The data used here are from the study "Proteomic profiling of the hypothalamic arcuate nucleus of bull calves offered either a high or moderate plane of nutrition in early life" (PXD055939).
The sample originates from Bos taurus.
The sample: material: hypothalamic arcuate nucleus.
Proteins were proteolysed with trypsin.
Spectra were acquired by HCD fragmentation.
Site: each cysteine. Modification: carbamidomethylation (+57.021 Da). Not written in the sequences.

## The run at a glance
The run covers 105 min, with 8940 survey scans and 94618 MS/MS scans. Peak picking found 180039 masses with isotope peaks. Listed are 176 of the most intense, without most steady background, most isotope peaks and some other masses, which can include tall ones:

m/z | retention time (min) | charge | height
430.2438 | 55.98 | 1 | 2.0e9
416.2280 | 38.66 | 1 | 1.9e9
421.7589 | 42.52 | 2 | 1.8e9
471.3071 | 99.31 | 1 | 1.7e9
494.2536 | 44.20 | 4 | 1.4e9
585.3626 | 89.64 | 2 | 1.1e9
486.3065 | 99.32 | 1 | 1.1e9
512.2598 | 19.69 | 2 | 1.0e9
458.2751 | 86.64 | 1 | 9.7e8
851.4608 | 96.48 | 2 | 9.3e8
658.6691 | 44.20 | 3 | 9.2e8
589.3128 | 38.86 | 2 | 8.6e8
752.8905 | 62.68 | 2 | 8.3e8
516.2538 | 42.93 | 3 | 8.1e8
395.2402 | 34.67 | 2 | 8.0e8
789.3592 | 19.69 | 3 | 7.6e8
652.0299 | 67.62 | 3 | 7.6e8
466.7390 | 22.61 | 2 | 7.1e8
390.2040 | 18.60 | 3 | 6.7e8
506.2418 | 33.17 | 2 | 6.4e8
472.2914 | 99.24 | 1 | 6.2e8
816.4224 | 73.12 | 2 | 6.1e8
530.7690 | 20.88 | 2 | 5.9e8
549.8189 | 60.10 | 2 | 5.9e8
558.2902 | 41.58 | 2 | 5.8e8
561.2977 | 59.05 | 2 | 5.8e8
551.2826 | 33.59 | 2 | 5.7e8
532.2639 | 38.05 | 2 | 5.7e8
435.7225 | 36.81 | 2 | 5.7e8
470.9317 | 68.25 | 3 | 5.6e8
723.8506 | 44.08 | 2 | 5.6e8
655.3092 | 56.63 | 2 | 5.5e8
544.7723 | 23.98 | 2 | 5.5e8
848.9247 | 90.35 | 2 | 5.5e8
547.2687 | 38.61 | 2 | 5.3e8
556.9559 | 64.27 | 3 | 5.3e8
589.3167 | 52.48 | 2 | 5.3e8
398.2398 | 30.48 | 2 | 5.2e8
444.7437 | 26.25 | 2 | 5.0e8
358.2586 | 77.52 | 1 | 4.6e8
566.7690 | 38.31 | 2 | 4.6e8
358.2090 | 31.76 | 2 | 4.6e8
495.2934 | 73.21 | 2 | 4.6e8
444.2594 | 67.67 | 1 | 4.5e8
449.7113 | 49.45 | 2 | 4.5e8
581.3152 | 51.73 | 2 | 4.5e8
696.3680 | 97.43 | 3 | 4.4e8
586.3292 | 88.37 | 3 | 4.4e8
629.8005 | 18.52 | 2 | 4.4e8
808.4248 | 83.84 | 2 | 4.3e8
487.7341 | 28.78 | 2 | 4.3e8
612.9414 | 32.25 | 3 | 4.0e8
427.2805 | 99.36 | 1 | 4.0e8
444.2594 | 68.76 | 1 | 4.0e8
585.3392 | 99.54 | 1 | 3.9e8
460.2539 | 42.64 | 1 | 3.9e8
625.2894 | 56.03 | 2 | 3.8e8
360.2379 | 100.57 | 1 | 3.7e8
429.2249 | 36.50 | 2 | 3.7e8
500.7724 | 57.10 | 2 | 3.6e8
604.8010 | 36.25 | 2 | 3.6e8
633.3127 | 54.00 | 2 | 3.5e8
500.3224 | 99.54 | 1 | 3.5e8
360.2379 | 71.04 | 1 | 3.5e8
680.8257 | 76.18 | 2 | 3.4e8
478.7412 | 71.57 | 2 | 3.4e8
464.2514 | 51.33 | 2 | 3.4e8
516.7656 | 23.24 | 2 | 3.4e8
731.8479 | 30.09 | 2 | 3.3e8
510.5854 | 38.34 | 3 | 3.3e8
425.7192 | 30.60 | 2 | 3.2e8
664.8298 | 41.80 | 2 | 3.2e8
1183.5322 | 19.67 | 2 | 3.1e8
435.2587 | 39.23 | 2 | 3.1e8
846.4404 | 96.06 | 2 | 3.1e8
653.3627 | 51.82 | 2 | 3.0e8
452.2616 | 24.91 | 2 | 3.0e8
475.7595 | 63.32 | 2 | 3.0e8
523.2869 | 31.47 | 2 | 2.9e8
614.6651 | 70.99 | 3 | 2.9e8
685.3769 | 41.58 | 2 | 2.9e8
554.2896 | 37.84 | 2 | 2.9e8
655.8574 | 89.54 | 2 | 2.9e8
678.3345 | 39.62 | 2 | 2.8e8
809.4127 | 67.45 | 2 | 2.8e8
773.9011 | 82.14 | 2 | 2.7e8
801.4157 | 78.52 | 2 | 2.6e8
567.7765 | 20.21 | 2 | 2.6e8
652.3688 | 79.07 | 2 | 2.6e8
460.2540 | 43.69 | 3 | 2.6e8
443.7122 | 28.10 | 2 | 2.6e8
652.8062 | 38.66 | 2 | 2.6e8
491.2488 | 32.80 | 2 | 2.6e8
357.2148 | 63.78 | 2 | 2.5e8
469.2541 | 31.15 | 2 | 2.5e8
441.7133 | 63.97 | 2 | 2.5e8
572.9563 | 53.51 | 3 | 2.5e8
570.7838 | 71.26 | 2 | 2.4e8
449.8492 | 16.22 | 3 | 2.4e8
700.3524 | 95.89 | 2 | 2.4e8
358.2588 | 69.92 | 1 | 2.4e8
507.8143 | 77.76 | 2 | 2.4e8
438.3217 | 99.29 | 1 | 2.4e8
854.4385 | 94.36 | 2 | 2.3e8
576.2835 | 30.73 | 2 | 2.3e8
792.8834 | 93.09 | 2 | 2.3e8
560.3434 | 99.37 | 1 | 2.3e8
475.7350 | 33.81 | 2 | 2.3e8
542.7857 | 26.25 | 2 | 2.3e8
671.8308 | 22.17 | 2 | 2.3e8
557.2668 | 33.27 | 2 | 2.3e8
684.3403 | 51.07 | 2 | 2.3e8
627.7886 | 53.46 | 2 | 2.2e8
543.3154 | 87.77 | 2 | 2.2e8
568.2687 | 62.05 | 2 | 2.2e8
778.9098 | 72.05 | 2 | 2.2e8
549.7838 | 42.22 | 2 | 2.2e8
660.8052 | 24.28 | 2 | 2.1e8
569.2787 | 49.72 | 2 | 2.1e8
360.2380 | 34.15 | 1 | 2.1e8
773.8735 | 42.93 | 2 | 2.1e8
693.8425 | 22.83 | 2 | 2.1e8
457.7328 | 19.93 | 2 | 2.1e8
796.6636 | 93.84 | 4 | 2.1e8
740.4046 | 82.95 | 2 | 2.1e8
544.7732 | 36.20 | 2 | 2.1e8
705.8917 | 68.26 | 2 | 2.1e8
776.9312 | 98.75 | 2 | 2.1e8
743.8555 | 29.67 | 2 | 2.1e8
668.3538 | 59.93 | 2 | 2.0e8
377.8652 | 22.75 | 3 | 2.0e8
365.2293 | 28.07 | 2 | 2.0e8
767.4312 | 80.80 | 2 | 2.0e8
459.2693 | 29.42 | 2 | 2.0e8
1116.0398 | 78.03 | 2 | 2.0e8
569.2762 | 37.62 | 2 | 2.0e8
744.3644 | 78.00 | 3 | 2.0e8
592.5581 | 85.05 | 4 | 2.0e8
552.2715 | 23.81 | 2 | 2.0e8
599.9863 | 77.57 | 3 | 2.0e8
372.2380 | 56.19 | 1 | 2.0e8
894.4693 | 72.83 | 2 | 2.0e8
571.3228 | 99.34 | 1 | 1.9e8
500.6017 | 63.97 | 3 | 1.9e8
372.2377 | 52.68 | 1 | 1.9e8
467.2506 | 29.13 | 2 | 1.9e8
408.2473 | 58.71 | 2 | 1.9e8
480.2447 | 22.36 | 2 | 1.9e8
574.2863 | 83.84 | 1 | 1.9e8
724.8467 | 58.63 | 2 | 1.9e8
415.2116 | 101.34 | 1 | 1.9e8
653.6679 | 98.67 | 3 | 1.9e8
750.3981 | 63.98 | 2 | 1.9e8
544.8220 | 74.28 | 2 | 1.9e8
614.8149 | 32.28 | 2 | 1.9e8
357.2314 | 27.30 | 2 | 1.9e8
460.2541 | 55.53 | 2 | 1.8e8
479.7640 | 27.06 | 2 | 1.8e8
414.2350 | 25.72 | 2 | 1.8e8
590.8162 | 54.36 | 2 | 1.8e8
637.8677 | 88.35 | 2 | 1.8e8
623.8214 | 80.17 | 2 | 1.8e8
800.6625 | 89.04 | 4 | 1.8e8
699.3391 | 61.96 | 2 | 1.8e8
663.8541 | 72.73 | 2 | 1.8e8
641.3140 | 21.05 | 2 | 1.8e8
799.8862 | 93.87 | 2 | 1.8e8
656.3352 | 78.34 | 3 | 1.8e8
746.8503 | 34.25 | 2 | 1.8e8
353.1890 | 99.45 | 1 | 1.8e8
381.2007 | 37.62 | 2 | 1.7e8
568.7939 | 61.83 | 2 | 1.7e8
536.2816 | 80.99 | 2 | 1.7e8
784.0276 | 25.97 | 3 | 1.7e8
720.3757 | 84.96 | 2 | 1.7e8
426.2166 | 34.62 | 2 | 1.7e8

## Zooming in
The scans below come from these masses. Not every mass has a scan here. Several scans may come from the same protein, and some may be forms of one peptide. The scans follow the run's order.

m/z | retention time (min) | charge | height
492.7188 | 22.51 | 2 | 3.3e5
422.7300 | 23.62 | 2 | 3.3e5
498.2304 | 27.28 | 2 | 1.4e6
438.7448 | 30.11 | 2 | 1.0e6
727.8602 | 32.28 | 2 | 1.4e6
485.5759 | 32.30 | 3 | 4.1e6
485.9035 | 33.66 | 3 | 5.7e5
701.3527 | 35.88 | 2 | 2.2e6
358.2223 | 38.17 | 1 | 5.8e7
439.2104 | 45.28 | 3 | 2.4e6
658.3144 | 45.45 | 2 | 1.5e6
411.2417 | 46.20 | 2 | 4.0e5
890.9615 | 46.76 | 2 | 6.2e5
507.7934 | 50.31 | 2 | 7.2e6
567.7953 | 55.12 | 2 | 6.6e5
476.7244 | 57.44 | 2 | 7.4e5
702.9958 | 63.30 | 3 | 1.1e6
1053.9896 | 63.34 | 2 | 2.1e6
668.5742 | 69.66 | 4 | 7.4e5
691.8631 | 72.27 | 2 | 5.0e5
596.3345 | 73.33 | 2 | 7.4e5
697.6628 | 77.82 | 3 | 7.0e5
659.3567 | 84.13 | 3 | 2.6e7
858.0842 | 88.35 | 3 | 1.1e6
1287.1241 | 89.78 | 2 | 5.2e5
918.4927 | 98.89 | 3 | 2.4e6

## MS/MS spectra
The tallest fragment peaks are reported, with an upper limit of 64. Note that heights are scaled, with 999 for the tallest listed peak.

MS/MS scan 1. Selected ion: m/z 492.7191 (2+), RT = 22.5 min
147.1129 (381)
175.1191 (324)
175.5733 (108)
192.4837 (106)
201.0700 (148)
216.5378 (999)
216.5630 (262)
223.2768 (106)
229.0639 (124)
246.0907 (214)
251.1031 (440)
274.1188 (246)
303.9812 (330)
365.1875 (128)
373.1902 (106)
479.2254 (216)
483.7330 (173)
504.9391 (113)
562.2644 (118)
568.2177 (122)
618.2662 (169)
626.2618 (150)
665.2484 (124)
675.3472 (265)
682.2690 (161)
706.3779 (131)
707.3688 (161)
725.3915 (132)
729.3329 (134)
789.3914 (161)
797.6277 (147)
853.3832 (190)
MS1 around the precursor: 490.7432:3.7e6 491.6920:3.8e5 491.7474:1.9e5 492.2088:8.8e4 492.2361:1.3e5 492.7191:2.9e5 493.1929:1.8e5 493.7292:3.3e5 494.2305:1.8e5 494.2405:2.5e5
Suggested sequence: MNLM[Oxidation]NM[Oxidation]AK
Posterior probability: 0.99
Source protein: RUN and FYVE domain containing 3 (RUFY3, A0AAA9T5Y4)
What each peak is:
y1	147.1129
b2-NH3	229.0639
b2	246.0907
y3	365.1875
y4	479.2254
y5-CH4SO	562.2644
y5	626.2618
y6-CH4SO	675.3472
y7-CH4SO	789.3914
y7	853.3832

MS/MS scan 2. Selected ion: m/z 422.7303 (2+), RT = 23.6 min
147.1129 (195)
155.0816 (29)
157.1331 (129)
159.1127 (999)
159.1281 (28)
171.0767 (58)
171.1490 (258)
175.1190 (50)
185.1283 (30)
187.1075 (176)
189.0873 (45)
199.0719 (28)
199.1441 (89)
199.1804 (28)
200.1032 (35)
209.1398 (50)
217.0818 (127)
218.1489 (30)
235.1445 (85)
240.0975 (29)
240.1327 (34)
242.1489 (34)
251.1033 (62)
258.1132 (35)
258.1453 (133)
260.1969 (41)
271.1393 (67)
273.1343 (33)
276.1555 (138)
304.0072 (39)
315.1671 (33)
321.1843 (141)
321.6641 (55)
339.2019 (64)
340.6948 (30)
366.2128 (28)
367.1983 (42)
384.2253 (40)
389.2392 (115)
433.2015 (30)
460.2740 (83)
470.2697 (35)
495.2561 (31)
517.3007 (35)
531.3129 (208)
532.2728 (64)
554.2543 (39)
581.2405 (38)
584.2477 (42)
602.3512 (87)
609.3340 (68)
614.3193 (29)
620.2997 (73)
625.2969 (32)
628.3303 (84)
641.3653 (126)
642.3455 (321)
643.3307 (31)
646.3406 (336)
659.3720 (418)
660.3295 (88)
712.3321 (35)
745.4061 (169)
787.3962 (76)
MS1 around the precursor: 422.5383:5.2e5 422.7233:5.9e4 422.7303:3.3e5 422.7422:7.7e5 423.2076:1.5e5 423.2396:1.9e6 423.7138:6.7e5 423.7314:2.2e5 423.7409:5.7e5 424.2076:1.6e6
Suggested sequence: ALQVEER
Posterior probability: 0.40
Other contenders: ALQAEQGK, probability 0.20
The evidence is split between these peptides.
What each peak is (top candidate):
a2	157.1331
y1	175.1190
b2	185.1283
y5-H2O 2+	321.6641
y3	433.2015
y4	532.2728
y5	660.3295

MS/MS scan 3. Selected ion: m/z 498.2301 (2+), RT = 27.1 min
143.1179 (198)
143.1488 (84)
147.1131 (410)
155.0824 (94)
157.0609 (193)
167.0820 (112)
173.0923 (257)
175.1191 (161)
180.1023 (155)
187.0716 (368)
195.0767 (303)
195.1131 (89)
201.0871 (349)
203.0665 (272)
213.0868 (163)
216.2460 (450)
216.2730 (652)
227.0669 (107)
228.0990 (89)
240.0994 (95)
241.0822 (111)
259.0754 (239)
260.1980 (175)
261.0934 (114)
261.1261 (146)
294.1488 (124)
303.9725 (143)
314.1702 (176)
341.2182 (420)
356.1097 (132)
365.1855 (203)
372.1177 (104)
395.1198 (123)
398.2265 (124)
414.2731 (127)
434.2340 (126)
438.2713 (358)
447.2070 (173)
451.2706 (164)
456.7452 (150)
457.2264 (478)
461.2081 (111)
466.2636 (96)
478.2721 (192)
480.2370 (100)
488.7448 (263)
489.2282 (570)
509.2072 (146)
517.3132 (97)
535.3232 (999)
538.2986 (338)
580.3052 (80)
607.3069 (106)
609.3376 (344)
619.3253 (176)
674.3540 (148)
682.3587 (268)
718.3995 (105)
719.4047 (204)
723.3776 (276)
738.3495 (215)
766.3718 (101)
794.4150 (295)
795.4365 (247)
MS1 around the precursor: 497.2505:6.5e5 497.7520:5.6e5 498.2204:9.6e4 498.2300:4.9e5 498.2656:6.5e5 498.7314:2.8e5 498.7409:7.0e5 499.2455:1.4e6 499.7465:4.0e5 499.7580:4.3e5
Suggested sequence: QEMELAM[Oxidation]K
Posterior probability: 0.99
Source protein: RUN and FYVE domain containing 3 (RUFY3, A0AAA9T5Y4)
What each peak is:
y1	147.1131
b2-H2O	240.0994
b2-NH3	241.0822
y2	294.1488
y3	365.1855
b3-NH3	372.1177
y4-CH4SO	414.2731
y4	478.2721
parent-H2O 2+	489.2282
y5	607.3069
y6-CH4SO	674.3540
y6	738.3495
Probable co-eluting peptide: SDANASYLR, charge 2, m/z 498.74; its peaks: y1 175.1191, b2 203.0665, y3 451.2706, y4 538.2986, y5 609.3376, y6 723.3776, y7 794.4150

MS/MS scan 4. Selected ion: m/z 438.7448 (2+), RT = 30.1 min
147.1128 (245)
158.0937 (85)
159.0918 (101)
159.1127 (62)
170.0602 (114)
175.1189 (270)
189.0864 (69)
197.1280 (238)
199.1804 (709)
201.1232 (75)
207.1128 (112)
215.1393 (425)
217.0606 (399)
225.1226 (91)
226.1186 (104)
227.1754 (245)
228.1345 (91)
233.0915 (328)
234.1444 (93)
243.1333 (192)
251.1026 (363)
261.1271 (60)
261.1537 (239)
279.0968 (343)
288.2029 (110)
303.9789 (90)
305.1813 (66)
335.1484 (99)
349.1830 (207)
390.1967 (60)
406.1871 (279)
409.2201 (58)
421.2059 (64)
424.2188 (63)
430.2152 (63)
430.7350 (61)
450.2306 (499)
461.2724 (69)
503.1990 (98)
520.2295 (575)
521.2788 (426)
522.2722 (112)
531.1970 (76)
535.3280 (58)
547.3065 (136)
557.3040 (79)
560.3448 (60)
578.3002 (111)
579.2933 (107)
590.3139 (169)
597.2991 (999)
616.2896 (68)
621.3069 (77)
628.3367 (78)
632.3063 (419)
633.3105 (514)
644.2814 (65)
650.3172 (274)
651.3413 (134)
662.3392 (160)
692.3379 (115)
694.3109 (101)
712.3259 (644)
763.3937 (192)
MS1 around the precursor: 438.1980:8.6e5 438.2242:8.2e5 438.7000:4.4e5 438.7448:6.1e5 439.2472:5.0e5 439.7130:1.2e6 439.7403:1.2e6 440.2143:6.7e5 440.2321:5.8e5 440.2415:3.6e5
Suggested sequence: IIEPYNK
Posterior probability: 0.99
Source protein: Conserved oligomeric Golgi complex subunit 5 (COG5, A0AAA9TFK3)
What each peak is:
y1	147.1128
a2	199.1804
b2	227.1754
y2	261.1537
y3	424.2188
y4	521.2788
y5-H2O	632.3063
y5	650.3172
y6	763.3937
Probable co-eluting peptide: YDFTSSR, charge 2, m/z 438.20; its peaks: y1 175.1189, b2 279.0968, y3 349.1830, y4 450.2306, y5 597.2991, y6 712.3259

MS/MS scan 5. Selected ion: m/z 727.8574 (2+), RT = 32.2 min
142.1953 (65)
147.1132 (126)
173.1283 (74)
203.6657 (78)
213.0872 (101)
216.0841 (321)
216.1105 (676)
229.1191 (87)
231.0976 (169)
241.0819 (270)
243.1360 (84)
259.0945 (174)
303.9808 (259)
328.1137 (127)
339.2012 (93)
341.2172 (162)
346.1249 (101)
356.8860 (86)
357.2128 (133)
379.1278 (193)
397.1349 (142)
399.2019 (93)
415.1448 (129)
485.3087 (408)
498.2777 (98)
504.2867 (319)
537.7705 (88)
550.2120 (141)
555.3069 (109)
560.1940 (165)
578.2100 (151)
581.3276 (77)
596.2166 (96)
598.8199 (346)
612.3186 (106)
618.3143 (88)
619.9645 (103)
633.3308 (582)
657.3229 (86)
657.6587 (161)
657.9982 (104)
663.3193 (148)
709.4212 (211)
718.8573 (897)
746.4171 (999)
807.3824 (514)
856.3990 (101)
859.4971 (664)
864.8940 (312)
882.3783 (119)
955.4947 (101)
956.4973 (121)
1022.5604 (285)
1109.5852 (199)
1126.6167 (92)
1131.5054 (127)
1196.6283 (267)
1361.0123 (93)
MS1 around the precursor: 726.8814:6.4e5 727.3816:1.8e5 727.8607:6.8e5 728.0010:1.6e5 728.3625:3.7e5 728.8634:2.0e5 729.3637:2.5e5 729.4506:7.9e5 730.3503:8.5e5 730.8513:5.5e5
Suggested sequence: EESSYILESNRK
Posterior probability: 0.99
Source protein: RUN and FYVE domain containing 3 (RUFY3, A0AAA9T5Y4)
What each peak is:
y1	147.1132
a2	231.0976
b2-H2O	241.0819
internal LE	243.1360
b2	259.0945
b3-H2O	328.1137
b3	346.1249
b4-H2O	415.1448
y4	504.2867
y9 2+	555.3069
b5-H2O	578.2100
b5	596.2166
y10 2+	598.8199
y5	633.3308
parent-H2O 2+	718.8573
y6	746.4171
y7	859.4971
y8	1022.5604
y9	1109.5852
y10	1196.6283

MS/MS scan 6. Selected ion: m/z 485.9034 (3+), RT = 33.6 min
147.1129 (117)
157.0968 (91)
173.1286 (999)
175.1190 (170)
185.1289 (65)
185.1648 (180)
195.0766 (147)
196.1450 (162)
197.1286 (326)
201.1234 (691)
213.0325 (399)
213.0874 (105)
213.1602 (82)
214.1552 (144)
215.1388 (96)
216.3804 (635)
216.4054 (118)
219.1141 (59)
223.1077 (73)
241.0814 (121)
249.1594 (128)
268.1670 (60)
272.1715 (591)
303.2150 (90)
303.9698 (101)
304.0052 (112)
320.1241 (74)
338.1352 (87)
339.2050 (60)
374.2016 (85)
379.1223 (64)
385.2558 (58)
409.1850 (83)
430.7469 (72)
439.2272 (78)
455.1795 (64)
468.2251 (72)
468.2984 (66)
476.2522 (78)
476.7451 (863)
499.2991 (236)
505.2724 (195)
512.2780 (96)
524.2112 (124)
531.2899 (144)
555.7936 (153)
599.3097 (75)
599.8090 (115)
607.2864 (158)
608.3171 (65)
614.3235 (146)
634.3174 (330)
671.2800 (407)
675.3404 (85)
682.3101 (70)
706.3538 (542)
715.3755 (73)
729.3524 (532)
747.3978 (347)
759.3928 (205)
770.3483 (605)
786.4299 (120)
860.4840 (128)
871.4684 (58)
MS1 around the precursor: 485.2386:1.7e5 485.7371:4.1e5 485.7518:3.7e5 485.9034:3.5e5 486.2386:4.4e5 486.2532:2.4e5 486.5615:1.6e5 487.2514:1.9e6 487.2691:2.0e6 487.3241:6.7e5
Against scan 5, the neutral mass is about 0.99 Da heavier. The peaks in common include that scan's y1. Shifted by that mass, divided by the ion's charge: scan 5's y4 to 505.2724, y5 to 634.3174, y6 to 747.3978, y7 to 860.4840, y9 2+ to 555.7936.
Suggested sequence: EESSYILESN[Deamidated]RK
Posterior probability: 0.90
Source protein: RUN and FYVE domain containing 3 (RUFY3, A0AAA9T5Y4)
What each peak is:
y1	147.1129
b2-H2O	241.0814
y2	303.2150
y6 2+	374.2016
y7 2+	430.7469
y4	505.2724
y8 2+	512.2780
y9 2+	555.7936
y10 2+	599.3097
y5	634.3174
y6	747.3978
y7	860.4840

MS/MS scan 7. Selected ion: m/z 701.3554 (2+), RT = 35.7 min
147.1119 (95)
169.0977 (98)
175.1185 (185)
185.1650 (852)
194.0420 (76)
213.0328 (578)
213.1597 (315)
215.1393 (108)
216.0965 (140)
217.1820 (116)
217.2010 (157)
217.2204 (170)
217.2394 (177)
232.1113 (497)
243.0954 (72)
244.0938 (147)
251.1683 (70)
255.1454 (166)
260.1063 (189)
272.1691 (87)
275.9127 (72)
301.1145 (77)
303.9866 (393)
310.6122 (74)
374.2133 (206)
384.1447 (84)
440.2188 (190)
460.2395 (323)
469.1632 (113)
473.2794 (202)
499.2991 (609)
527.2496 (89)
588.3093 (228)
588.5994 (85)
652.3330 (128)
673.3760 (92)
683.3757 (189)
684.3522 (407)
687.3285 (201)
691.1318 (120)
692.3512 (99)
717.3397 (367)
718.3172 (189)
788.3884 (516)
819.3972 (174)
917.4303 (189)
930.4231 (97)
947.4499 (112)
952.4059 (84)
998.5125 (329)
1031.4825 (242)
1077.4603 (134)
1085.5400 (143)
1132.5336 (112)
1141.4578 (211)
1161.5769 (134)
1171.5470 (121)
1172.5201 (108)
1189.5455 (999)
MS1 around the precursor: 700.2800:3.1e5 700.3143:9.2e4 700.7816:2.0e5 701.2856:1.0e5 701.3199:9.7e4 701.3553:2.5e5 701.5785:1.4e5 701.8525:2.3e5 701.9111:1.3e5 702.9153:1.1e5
Suggested sequence: VIGTNEAEDVAQR
Posterior probability: 0.99
Source protein: non-specific serine/threonine protein kinase (SLK, G3X696)
What each peak is:
y1	175.1185
a2	185.1650
b2	213.1597
y3	374.2133
y4	473.2794
y5	588.3093
parent-H2O 2+	692.3512
y7	788.3884
y8	917.4303
y9	1031.4825
y10	1132.5336
y11-NH3	1172.5201
y11	1189.5455

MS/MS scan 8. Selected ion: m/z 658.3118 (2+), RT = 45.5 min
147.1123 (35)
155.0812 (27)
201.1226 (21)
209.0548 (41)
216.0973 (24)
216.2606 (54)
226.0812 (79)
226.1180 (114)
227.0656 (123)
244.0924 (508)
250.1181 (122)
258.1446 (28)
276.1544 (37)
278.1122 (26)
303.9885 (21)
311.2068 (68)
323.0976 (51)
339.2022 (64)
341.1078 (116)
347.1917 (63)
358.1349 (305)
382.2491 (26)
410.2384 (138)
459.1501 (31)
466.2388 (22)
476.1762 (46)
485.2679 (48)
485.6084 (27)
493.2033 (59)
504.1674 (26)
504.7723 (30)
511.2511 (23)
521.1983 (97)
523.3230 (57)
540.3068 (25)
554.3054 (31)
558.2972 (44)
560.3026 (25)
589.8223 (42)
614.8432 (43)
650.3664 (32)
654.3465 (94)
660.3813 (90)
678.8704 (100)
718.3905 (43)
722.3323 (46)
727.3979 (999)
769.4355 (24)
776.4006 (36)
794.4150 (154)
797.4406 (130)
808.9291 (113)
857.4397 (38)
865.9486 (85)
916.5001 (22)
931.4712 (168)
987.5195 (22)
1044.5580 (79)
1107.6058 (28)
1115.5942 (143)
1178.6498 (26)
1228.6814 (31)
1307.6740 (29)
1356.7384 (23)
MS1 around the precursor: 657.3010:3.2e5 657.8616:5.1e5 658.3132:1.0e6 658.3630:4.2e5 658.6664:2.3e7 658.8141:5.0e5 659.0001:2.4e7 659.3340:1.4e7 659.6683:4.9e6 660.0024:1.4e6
Suggested sequence: EEVHVPDEFSK
Posterior probability: 0.55
Source protein: Reticulon (RTN4, F1N405), if the peptide is right
What each peak is:
y1	147.1123
y6	722.3323
Probable co-eluting peptide: DQNYPGAIAIHHPNVAEK, charge 3, m/z 658.67; its peaks: b2 244.0924, y2 276.1544, y3 347.1917, b3 358.1349, b4 521.1983, y5 560.3026, y7 794.4150, y8 931.4712, y9 1044.5580, y10 1115.5942, y11 1228.6814, y13 1356.7384

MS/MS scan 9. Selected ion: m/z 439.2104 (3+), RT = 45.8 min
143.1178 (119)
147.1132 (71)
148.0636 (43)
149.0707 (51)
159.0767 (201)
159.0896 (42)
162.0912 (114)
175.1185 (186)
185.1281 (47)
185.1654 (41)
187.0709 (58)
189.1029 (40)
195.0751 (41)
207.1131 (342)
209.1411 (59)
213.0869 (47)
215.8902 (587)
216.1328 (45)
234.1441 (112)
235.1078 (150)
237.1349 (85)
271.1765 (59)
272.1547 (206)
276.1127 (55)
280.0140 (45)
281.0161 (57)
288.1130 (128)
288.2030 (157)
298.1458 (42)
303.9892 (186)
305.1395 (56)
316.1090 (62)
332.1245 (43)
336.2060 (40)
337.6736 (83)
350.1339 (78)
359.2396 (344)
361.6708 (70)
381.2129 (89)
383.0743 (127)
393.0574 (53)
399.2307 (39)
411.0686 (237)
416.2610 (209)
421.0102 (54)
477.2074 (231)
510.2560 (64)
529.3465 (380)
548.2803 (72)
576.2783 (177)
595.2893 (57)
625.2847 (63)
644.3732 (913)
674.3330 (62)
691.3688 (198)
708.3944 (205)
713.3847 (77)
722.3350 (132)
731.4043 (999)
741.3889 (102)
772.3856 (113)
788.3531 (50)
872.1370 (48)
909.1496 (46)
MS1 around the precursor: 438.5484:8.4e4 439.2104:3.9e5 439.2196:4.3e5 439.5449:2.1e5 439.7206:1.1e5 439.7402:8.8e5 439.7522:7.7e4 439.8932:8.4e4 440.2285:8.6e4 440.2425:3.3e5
Suggested sequence: EEVHVPDEFSK
Posterior probability: 0.90
Source protein: Reticulon (RTN4, F1N405)
What each peak is:
y1	147.1132
y2-H2O	216.1328
y2	234.1441
y6 2+	361.6708
y3	381.2129
b4-H2O	477.2074
y4	510.2560
b5-H2O	576.2783
y5	625.2847
y6	722.3350
b7-H2O	788.3531

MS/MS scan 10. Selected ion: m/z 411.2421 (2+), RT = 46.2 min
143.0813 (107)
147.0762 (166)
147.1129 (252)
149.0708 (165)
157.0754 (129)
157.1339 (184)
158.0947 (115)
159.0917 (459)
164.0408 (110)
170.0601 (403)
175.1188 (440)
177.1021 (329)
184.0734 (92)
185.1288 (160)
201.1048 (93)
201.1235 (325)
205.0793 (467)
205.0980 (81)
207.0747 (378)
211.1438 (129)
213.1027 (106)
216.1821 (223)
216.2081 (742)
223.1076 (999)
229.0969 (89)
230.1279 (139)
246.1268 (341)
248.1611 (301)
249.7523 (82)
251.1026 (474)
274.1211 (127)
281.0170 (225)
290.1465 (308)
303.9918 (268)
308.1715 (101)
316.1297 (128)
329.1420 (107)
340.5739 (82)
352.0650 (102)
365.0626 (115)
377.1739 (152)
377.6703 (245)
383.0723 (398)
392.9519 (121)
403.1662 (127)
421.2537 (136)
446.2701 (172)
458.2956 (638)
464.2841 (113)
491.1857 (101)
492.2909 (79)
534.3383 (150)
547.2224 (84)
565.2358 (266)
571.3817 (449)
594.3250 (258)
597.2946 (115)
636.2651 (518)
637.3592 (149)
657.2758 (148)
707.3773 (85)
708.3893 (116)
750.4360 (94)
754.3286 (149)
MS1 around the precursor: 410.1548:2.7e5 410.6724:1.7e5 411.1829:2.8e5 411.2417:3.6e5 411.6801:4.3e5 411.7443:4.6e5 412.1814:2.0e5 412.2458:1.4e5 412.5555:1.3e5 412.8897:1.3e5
Suggested sequence: SYIPLTK
Posterior probability: 0.85
Source protein: long-chain-fatty-acid--CoA ligase (SLC27A6, A0AAA9SII8)
What each peak is:
y1	147.1129
a2	223.1076
y2	248.1611
b2	251.1026
y4	458.2956
y5	571.3817

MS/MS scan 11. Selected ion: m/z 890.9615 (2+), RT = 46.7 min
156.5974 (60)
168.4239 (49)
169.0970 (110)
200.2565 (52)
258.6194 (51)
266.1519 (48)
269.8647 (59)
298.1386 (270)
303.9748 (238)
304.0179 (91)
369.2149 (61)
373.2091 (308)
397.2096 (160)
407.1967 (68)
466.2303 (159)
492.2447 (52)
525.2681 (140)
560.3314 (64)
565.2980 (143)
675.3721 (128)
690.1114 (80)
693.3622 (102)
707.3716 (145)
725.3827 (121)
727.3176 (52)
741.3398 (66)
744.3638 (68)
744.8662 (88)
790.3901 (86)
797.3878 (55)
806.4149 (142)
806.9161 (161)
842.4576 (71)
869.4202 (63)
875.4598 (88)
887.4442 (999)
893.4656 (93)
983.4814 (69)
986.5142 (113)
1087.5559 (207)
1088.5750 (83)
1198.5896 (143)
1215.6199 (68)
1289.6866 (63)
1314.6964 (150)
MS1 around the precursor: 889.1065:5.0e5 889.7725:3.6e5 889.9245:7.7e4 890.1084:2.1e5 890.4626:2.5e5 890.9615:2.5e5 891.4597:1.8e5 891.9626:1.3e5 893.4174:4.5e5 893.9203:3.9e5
Suggested sequence: VAPEPATRARDPGETGR at M+1
Posterior probability: 0.35
Source protein: Adenine nucleotide translocase lysine methyltransferase (ANTKMT, A0AAA9SB58), if the peptide is right
What each peak is:
internal APE	298.1386
a4	369.2149
b4	397.2096
b6	565.2980
y8-H2O	869.4202
b9-H2O	875.4598
y8	887.4442
y11-NH3	1198.5896
y11	1215.6199

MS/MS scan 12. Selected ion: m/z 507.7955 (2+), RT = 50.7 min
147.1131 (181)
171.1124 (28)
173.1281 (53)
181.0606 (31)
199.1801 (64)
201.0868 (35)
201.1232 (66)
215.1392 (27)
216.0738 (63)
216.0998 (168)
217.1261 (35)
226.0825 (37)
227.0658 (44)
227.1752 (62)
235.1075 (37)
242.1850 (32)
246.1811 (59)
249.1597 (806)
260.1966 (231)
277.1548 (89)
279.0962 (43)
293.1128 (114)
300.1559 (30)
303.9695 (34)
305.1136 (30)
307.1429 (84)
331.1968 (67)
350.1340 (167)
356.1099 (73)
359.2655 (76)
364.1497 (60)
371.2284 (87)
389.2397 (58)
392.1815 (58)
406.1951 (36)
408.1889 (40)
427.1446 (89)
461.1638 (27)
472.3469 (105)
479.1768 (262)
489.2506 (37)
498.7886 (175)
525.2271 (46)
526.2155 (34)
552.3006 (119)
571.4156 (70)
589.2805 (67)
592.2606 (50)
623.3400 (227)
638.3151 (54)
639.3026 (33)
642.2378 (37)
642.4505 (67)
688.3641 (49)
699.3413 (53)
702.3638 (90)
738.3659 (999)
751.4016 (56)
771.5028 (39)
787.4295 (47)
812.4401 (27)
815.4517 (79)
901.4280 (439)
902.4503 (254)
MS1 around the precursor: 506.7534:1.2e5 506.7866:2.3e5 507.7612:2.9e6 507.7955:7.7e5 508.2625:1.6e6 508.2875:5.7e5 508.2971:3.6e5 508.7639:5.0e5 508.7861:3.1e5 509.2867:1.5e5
Suggested sequence: QDEAVILVK
Posterior probability: 0.99
Source protein: Reticulon (RTN4, F1N405)
What each peak is:
y1	147.1131
a2	216.0998
b2-H2O	226.0825
b2-NH3	227.0658
y2	246.1811
internal EAV	300.1559
b3-NH3	356.1099
y3	359.2655
b4-NH3	427.1446
y4	472.3469
parent-H2O 2+	498.7886
b5-H2O	525.2271
b5-NH3	526.2155
y5	571.4156
b6-H2O	638.3151
b6-NH3	639.3026
y6	642.4505
b7-H2O	751.4016
y7	771.5028
Probable co-eluting peptide: LYDAYELK, charge 2, m/z 507.76; its peaks: y2 260.1966, b2 277.1548, y3 389.2397, b3 392.1815, y4 552.3006, y5 623.3400, y6 738.3659, y7 901.4280

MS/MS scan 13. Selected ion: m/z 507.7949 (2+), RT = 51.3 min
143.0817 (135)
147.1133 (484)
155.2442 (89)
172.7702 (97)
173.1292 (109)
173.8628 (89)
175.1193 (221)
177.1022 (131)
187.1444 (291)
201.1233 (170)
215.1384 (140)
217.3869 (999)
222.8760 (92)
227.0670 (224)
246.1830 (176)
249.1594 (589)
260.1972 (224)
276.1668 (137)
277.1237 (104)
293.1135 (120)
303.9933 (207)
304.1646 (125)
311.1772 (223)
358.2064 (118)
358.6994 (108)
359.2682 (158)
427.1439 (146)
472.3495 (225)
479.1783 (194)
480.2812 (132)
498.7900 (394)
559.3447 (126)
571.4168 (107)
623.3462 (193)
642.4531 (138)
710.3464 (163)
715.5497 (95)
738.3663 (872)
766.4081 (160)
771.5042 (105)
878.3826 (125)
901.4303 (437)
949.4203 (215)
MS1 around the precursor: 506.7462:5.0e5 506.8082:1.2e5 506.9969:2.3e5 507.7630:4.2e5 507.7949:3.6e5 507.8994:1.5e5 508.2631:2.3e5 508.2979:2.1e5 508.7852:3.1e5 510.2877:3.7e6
The same precursor as scan 12. The peaks in common include scan 12's y1, y2, y3, y4, y5, y6 and y7.
Suggested sequence: QDEAVILVK
Posterior probability: 0.99
Source protein: Reticulon (RTN4, F1N405)
What each peak is:
y1	147.1133
b2-NH3	227.0670
y2	246.1830
y3	359.2682
b4-NH3	427.1439
y4	472.3495
parent-H2O 2+	498.7900
y5	571.4168
y6	642.4531
y7	771.5042

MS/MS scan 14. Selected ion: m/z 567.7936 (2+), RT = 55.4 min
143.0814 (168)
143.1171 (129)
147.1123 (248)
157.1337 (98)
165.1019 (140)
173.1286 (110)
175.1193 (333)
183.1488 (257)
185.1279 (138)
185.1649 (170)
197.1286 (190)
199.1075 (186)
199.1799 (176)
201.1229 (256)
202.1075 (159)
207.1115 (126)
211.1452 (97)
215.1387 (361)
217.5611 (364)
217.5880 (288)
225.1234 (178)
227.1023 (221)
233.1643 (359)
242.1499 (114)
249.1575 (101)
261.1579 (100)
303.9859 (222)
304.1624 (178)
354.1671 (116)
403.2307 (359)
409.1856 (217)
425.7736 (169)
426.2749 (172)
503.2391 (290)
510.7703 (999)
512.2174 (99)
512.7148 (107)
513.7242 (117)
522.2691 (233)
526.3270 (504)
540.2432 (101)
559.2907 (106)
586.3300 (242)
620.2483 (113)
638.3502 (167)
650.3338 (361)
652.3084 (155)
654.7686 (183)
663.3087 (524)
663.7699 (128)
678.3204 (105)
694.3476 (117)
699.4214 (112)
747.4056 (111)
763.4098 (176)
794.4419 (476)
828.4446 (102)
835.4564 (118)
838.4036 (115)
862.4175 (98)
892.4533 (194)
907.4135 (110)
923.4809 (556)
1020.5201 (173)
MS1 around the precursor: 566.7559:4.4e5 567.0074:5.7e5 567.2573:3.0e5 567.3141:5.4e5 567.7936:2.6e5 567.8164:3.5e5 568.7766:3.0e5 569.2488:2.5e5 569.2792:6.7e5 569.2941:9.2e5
Suggested sequence: ELEIQISM[Oxidation]R
Posterior probability: 0.99
Source protein: RUN and FYVE domain containing 3 (RUFY3, A0AAA9T5Y4)
What each peak is:
y1	175.1193
a2	215.1387
b2-H2O	225.1234
b3-H2O	354.1671
y3	409.1856
y4	522.2691
y5-CH4SO	586.3300
y5	650.3338
y6	763.4098
y7	892.4533

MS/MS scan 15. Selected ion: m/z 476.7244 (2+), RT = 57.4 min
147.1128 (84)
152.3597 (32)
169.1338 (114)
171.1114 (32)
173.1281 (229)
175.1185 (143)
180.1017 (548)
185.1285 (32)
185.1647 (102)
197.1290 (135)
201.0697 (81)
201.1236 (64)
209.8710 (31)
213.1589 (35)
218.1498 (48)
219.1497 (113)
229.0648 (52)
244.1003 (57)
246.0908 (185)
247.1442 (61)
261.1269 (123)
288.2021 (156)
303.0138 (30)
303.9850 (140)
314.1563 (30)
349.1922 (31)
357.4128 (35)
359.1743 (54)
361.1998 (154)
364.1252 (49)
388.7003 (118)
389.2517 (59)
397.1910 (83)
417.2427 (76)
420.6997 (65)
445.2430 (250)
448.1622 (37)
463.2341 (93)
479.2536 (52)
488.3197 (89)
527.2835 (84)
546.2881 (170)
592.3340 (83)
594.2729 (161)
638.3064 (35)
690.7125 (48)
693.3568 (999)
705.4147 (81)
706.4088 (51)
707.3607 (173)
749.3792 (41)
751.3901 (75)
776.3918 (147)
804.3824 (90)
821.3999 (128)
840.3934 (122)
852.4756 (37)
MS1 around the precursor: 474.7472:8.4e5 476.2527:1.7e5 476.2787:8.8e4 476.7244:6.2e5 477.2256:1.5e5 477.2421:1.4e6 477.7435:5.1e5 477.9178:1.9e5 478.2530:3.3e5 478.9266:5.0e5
Against scan 1, the neutral mass is about 31.99 Da lighter. Recurring here: scan 1's b2 and y1. Moved by the same mass: that scan's y5 to 594.2729, y7 to 821.3999.
Suggested sequence: MNLMNMAK
Posterior probability: 0.99
Source protein: RUN and FYVE domain containing 3 (RUFY3, A0AAA9T5Y4)
What each peak is:
y1	147.1128
y2-NH3	201.1236
y2	218.1498
b2-NH3	229.0648
b2	246.0908
y3	349.1922
b3	359.1743
y4	463.2341
y5	594.2729
y6	707.3607
y7-NH3	804.3824
y7	821.3999
Probable co-eluting peptide: LM[Oxidation]FEELR, charge 2, m/z 477.24; its peaks: y1 175.1185, b2 261.1269, y2 288.2021, y3 417.2427, y4 546.2881, y5 693.3568, y6 840.3934

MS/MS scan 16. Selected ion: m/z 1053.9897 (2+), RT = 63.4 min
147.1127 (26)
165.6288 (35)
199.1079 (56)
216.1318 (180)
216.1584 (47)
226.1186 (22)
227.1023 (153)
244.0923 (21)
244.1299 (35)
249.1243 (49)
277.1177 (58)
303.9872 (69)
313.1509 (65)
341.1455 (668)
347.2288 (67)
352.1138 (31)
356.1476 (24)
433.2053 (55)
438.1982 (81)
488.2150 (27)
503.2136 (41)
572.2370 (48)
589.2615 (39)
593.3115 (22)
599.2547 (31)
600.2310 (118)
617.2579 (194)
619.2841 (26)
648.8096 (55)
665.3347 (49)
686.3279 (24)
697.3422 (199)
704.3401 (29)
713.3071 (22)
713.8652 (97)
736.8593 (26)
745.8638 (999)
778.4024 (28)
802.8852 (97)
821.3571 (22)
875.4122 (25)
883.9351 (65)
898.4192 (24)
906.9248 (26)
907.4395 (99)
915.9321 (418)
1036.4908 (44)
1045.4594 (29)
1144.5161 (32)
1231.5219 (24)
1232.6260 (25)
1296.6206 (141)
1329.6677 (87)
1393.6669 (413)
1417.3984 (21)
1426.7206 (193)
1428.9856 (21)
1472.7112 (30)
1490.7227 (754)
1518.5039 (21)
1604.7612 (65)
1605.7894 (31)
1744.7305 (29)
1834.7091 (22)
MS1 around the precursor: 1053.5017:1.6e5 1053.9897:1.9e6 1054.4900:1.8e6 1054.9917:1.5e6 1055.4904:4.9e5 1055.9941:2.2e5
Suggested sequence: FEPENPPPYEEAM[Oxidation]NVSLK
Posterior probability: 0.99
Source protein: Reticulon (RTN4, F1N405)
What each peak is:
y1	147.1127
internal EP-CO	199.1079
internal EP	227.1023
internal EN	244.0923
a2	249.1243
b2	277.1177
internal PEN	341.1455
y3	347.2288
internal EPE	356.1476
internal PENP	438.1982
b4	503.2136
a5	589.2615
b5-NH3	600.2310
b5	617.2579
y11 2+	648.8096
y12-CH4SO 2+	665.3347
y12 2+	697.3422
y13-CH4SO 2+	713.8652
y13-H2O 2+	736.8593
y13 2+	745.8638
y14 2+	802.8852
y16-CH4SO 2+	883.9351
y16-H2O 2+	906.9248
y16 2+	915.9321
y9	1036.4908
y11	1296.6206
y12-CH4SO	1329.6677
y12	1393.6669
y13-CH4SO	1426.7206
y13-H2O	1472.7112
y13	1490.7227
y14	1604.7612

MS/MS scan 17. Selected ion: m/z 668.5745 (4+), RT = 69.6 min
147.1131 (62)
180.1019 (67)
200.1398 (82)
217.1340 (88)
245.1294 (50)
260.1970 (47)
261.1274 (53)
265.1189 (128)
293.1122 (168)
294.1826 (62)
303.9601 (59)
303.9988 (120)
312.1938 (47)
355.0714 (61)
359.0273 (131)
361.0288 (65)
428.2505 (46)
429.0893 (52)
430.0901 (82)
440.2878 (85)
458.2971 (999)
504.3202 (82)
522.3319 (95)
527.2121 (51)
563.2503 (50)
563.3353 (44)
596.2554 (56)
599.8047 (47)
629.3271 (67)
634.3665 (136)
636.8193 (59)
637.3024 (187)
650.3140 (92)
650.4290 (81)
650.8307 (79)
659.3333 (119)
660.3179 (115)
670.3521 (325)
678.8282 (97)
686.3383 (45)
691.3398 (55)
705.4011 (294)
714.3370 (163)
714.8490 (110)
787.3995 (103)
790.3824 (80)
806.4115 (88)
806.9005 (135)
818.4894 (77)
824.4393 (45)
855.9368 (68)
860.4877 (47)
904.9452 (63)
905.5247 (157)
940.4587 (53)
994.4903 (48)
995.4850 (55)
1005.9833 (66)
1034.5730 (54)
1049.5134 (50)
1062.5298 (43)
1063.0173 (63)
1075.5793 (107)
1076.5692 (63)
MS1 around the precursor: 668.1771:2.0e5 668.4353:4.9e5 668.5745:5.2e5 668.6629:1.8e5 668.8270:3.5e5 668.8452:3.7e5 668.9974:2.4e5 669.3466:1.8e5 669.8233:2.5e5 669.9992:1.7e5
Suggested sequence: TSNPFLMAAQESKTDYVTTDHVSK at M+1
Posterior probability: 0.90
Source protein: Reticulon (RTN4, F1N405)
What each peak is:
y1	147.1131
y6	686.3383
y7	787.3995
y16 2+	904.9452
y17 2+	940.4587
y18 2+	1005.9833
y9	1049.5134
y19 2+	1062.5298

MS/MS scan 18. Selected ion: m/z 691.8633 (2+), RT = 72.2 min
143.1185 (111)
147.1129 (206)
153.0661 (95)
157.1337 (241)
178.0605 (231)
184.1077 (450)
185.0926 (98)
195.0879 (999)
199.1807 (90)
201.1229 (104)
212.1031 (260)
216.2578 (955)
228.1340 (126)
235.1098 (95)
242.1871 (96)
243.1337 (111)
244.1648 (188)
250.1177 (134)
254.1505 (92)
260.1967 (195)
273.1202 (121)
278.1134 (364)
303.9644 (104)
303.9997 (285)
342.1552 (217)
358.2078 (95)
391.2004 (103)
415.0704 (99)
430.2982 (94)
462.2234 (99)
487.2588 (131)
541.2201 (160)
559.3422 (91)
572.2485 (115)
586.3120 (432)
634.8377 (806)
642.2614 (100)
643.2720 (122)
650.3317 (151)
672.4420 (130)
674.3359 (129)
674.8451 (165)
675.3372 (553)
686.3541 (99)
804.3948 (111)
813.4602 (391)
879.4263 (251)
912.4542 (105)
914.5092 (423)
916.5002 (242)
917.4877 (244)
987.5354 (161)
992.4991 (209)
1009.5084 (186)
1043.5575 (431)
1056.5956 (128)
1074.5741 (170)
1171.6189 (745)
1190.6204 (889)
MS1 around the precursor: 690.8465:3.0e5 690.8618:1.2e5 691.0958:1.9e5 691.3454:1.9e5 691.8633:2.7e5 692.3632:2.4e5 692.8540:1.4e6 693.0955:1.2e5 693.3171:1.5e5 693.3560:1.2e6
Suggested sequence: NPPSADELEGIIK
Posterior probability: 0.99
Source protein: Conserved oligomeric Golgi complex subunit 5 (COG5, A0AAA9TFK3)
What each peak is:
y1	147.1129
a2	184.1077
b2	212.1031
y2-H2O	242.1871
y2	260.1967
y4	430.2982
y5	559.3422
y11 2+	586.3120
y12 2+	634.8377
y8	916.5002
y9	987.5354
y10	1074.5741
y11	1171.6189
Probable co-eluting peptide: GHFETPIWIER, charge 2, m/z 692.86; its peaks: b2 195.0879, b3 342.1552, b5 572.2485, y6 813.4602, y7 914.5092, y8 1043.5575, y9 1190.6204

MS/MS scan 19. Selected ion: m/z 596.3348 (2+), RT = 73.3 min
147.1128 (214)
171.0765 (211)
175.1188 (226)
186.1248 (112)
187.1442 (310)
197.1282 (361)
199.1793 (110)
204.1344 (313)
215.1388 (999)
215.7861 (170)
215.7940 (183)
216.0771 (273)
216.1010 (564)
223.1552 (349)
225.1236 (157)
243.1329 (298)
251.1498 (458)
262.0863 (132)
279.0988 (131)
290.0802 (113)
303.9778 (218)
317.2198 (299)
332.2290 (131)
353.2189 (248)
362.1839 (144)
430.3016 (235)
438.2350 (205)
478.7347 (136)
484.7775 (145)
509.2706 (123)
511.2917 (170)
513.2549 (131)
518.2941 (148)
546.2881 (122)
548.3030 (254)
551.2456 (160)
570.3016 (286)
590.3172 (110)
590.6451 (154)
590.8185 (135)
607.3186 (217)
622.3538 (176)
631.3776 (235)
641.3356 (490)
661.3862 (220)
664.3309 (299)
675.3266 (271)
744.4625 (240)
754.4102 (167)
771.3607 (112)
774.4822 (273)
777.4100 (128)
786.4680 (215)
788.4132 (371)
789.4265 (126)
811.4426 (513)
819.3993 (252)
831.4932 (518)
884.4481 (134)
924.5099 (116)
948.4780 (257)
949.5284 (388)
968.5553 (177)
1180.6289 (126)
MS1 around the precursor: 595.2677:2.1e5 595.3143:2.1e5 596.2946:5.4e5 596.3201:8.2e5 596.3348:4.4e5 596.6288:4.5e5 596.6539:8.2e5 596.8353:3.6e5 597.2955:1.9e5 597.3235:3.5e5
Suggested sequence: EIYDQIILGK
Posterior probability: 0.99
Source protein: long-chain-fatty-acid--CoA ligase (SLC27A6, A0AAA9SII8)
What each peak is:
y1	147.1128
y2-H2O	186.1248
y2	204.1344
a2	215.1388
b2-H2O	225.1236
b2	243.1329
y3	317.2198
y4	430.3016
y7	786.4680
y8	949.5284
Probable co-eluting peptide: HLEINPDHSIIETLR, charge 3, m/z 596.32; its peaks: y1 175.1188, b2 251.1498, y4 518.2941, b5 607.3186, y5 631.3776, y6 744.4625, b7 819.3993, y7 831.4932, y8 968.5553, y10 1180.6289

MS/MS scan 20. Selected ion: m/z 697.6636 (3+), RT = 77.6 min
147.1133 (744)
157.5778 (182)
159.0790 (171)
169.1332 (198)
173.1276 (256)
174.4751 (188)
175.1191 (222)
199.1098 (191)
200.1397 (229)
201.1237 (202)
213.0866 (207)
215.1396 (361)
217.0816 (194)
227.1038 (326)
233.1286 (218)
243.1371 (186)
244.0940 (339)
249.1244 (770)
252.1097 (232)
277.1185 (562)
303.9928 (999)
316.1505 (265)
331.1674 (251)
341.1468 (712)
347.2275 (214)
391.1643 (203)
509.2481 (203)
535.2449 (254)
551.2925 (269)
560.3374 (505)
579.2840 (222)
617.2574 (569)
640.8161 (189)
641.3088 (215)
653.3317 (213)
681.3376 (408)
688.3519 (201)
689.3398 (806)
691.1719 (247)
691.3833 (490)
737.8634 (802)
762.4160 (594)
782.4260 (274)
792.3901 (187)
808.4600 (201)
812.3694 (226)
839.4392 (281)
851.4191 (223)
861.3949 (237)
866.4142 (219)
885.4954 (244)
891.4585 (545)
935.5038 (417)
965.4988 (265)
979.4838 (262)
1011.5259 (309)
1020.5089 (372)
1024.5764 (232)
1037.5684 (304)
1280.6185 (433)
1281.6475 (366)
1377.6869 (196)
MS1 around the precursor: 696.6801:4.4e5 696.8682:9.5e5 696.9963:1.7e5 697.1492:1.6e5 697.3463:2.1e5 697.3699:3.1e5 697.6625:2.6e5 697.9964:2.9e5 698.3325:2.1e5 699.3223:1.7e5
Compared with scan 16, the neutral mass is about 16.00 Da lighter. Shared peaks include that scan's b2, b5, y1 and y3. Moved by the same mass, divided by the ion's charge: scan 16's y9 to 1020.5089, y11 to 1280.6185, y11 2+ to 640.8161, y12 to 1377.6869, y12 2+ to 689.3398.
Suggested sequence: FEPENPPPYEEAMNVSLK
Posterior probability: 0.99
Source protein: Reticulon (RTN4, F1N405)
What each peak is:
y1	147.1133
y4-NH3 2+	215.1396
a2	249.1244
b2	277.1185
internal PEN	341.1468
y3	347.2275
y5	560.3374
b5	617.2574
y11 2+	640.8161
y12 2+	689.3398
y6	691.3833
y13 2+	737.8634
y7	762.4160
y8	891.4585
y9	1020.5089
y11	1280.6185
y12	1377.6869

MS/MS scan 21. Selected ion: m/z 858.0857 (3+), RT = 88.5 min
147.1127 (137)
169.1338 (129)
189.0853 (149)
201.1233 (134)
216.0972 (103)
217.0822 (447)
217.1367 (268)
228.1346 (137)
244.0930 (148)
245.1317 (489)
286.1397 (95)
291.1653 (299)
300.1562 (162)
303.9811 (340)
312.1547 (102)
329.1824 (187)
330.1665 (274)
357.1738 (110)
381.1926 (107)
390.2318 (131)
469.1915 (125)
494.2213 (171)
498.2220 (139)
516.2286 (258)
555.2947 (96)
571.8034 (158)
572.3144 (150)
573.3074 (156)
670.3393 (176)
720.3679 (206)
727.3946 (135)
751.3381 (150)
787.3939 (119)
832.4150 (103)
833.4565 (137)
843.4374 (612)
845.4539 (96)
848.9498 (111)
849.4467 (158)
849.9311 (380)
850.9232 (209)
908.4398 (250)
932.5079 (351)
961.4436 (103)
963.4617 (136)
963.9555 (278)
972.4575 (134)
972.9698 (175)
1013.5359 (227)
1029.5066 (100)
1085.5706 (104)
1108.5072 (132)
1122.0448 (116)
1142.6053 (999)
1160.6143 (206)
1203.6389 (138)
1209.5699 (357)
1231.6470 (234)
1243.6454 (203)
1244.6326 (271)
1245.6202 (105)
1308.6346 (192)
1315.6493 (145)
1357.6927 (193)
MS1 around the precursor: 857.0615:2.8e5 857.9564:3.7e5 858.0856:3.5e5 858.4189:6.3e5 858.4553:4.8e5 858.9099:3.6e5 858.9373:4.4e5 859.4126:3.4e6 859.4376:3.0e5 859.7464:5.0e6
Suggested sequence: SEIADIQDGAGSLACAGLPHDLSFK
Posterior probability: 0.90
Source protein: Reticulon (RTN4, F1N405)
What each peak is:
y1	147.1127
a2	189.0853
internal AGS	216.0972
b2	217.0822
internal DGA	244.0930
internal IAD	300.1562
b3-H2O	312.1547
internal AGSL	329.1824
b3	330.1665
b5-H2O	498.2220
b5	516.2286
y7	843.4374
y17 2+	850.9232
y18 2+	908.4398
y19-H2O 2+	963.4617
y19-NH3 2+	963.9555
y19 2+	972.4575
y9	1013.5359
y22 2+	1122.0448
y12	1315.6493

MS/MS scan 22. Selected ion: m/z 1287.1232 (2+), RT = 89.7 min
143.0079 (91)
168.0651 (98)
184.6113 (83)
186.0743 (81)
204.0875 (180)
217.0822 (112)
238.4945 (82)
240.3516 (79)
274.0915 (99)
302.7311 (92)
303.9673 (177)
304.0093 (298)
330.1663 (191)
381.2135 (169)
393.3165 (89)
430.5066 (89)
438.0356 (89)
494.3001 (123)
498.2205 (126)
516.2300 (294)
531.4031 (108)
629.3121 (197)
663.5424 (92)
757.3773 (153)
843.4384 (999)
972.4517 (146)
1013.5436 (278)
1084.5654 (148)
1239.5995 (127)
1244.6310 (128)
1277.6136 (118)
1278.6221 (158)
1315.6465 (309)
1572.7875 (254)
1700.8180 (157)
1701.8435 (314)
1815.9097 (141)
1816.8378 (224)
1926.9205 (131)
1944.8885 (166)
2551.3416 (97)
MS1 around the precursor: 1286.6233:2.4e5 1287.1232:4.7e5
Suggested sequence: SEIADIQDGAGSLACAGLPHDLSFK at M+1
Posterior probability: 0.99
Source protein: Reticulon (RTN4, F1N405)
What each peak is:
b2	217.0822
b3	330.1663
y3	381.2135
y4	494.3001
b5-H2O	498.2205
b5	516.2300
b6	629.3121
b7	757.3773
y7	843.4384
y9	1013.5436
b13-H2O	1239.5995
parent-H2O 2+	1277.6136
y12	1315.6465
y15	1572.7875
y19-NH3	1926.9205

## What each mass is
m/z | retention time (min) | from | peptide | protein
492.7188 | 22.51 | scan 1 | MNLM[Oxidation]NM[Oxidation]AK | RUFY3
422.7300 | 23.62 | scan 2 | ALQVEER (only a guess) | -
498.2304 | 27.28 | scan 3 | QEMELAM[Oxidation]K | RUFY3
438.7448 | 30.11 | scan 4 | IIEPYNK | COG5
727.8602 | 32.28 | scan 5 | EESSYILESNRK | RUFY3
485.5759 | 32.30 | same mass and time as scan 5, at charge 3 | EESSYILESNRK | RUFY3
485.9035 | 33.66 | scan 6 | EESSYILESN[Deamidated]RK | RUFY3
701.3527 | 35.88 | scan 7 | VIGTNEAEDVAQR | SLK
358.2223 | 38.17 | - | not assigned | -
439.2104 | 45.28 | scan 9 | EEVHVPDEFSK | RTN4
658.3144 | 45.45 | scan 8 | EEVHVPDEFSK (uncertain) | RTN4, if the peptide is right
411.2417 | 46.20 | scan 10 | SYIPLTK | SLC27A6
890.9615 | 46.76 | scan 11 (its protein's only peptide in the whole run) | VAPEPATRARDPGETGR at M+1 (only a guess) | ANTKMT, if the peptide is right (rests on one peptide)
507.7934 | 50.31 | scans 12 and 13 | QDEAVILVK | RTN4
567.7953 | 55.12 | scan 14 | ELEIQISM[Oxidation]R | RUFY3
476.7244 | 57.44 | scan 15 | MNLMNMAK | RUFY3
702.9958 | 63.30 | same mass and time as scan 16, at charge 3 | FEPENPPPYEEAM[Oxidation]NVSLK | RTN4
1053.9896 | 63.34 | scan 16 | FEPENPPPYEEAM[Oxidation]NVSLK | RTN4
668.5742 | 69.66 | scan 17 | TSNPFLMAAQESKTDYVTTDHVSK at M+1 | RTN4
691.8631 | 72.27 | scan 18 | NPPSADELEGIIK | COG5
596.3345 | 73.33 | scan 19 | EIYDQIILGK | SLC27A6
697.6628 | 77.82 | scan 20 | FEPENPPPYEEAMNVSLK | RTN4
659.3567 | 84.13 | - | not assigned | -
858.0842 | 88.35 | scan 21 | SEIADIQDGAGSLACAGLPHDLSFK | RTN4
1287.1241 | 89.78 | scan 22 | SEIADIQDGAGSLACAGLPHDLSFK at M+1 | RTN4
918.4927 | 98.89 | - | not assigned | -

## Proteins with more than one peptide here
- Scans 1, 3, 5, 6, 14 and 15: 4 peptides of RUN and FYVE domain containing 3 (RUFY3, A0AAA9T5Y4). These scans cover residues 70-77, 318-329 and 362-378 of its 622 residues.
- Scans 4 and 18: 2 peptides of Conserved oligomeric Golgi complex subunit 5 (COG5, A0AAA9TFK3). These scans cover residues 121-127 and 476-488 of its 843 residues.
- Scans 9, 12, 13, 16, 17, 20, 21 and 22: 5 peptides of Reticulon (RTN4, F1N405). These scans cover residues 522-545, 660-677, 769-777, 908-932 and 938-948 of its 1230 residues. Scan 8 may belong here too.
- Scans 10 and 19: 2 peptides of long-chain-fatty-acid--CoA ligase (SLC27A6, A0AAA9SII8). These scans cover residues 657-673 of its 676 residues.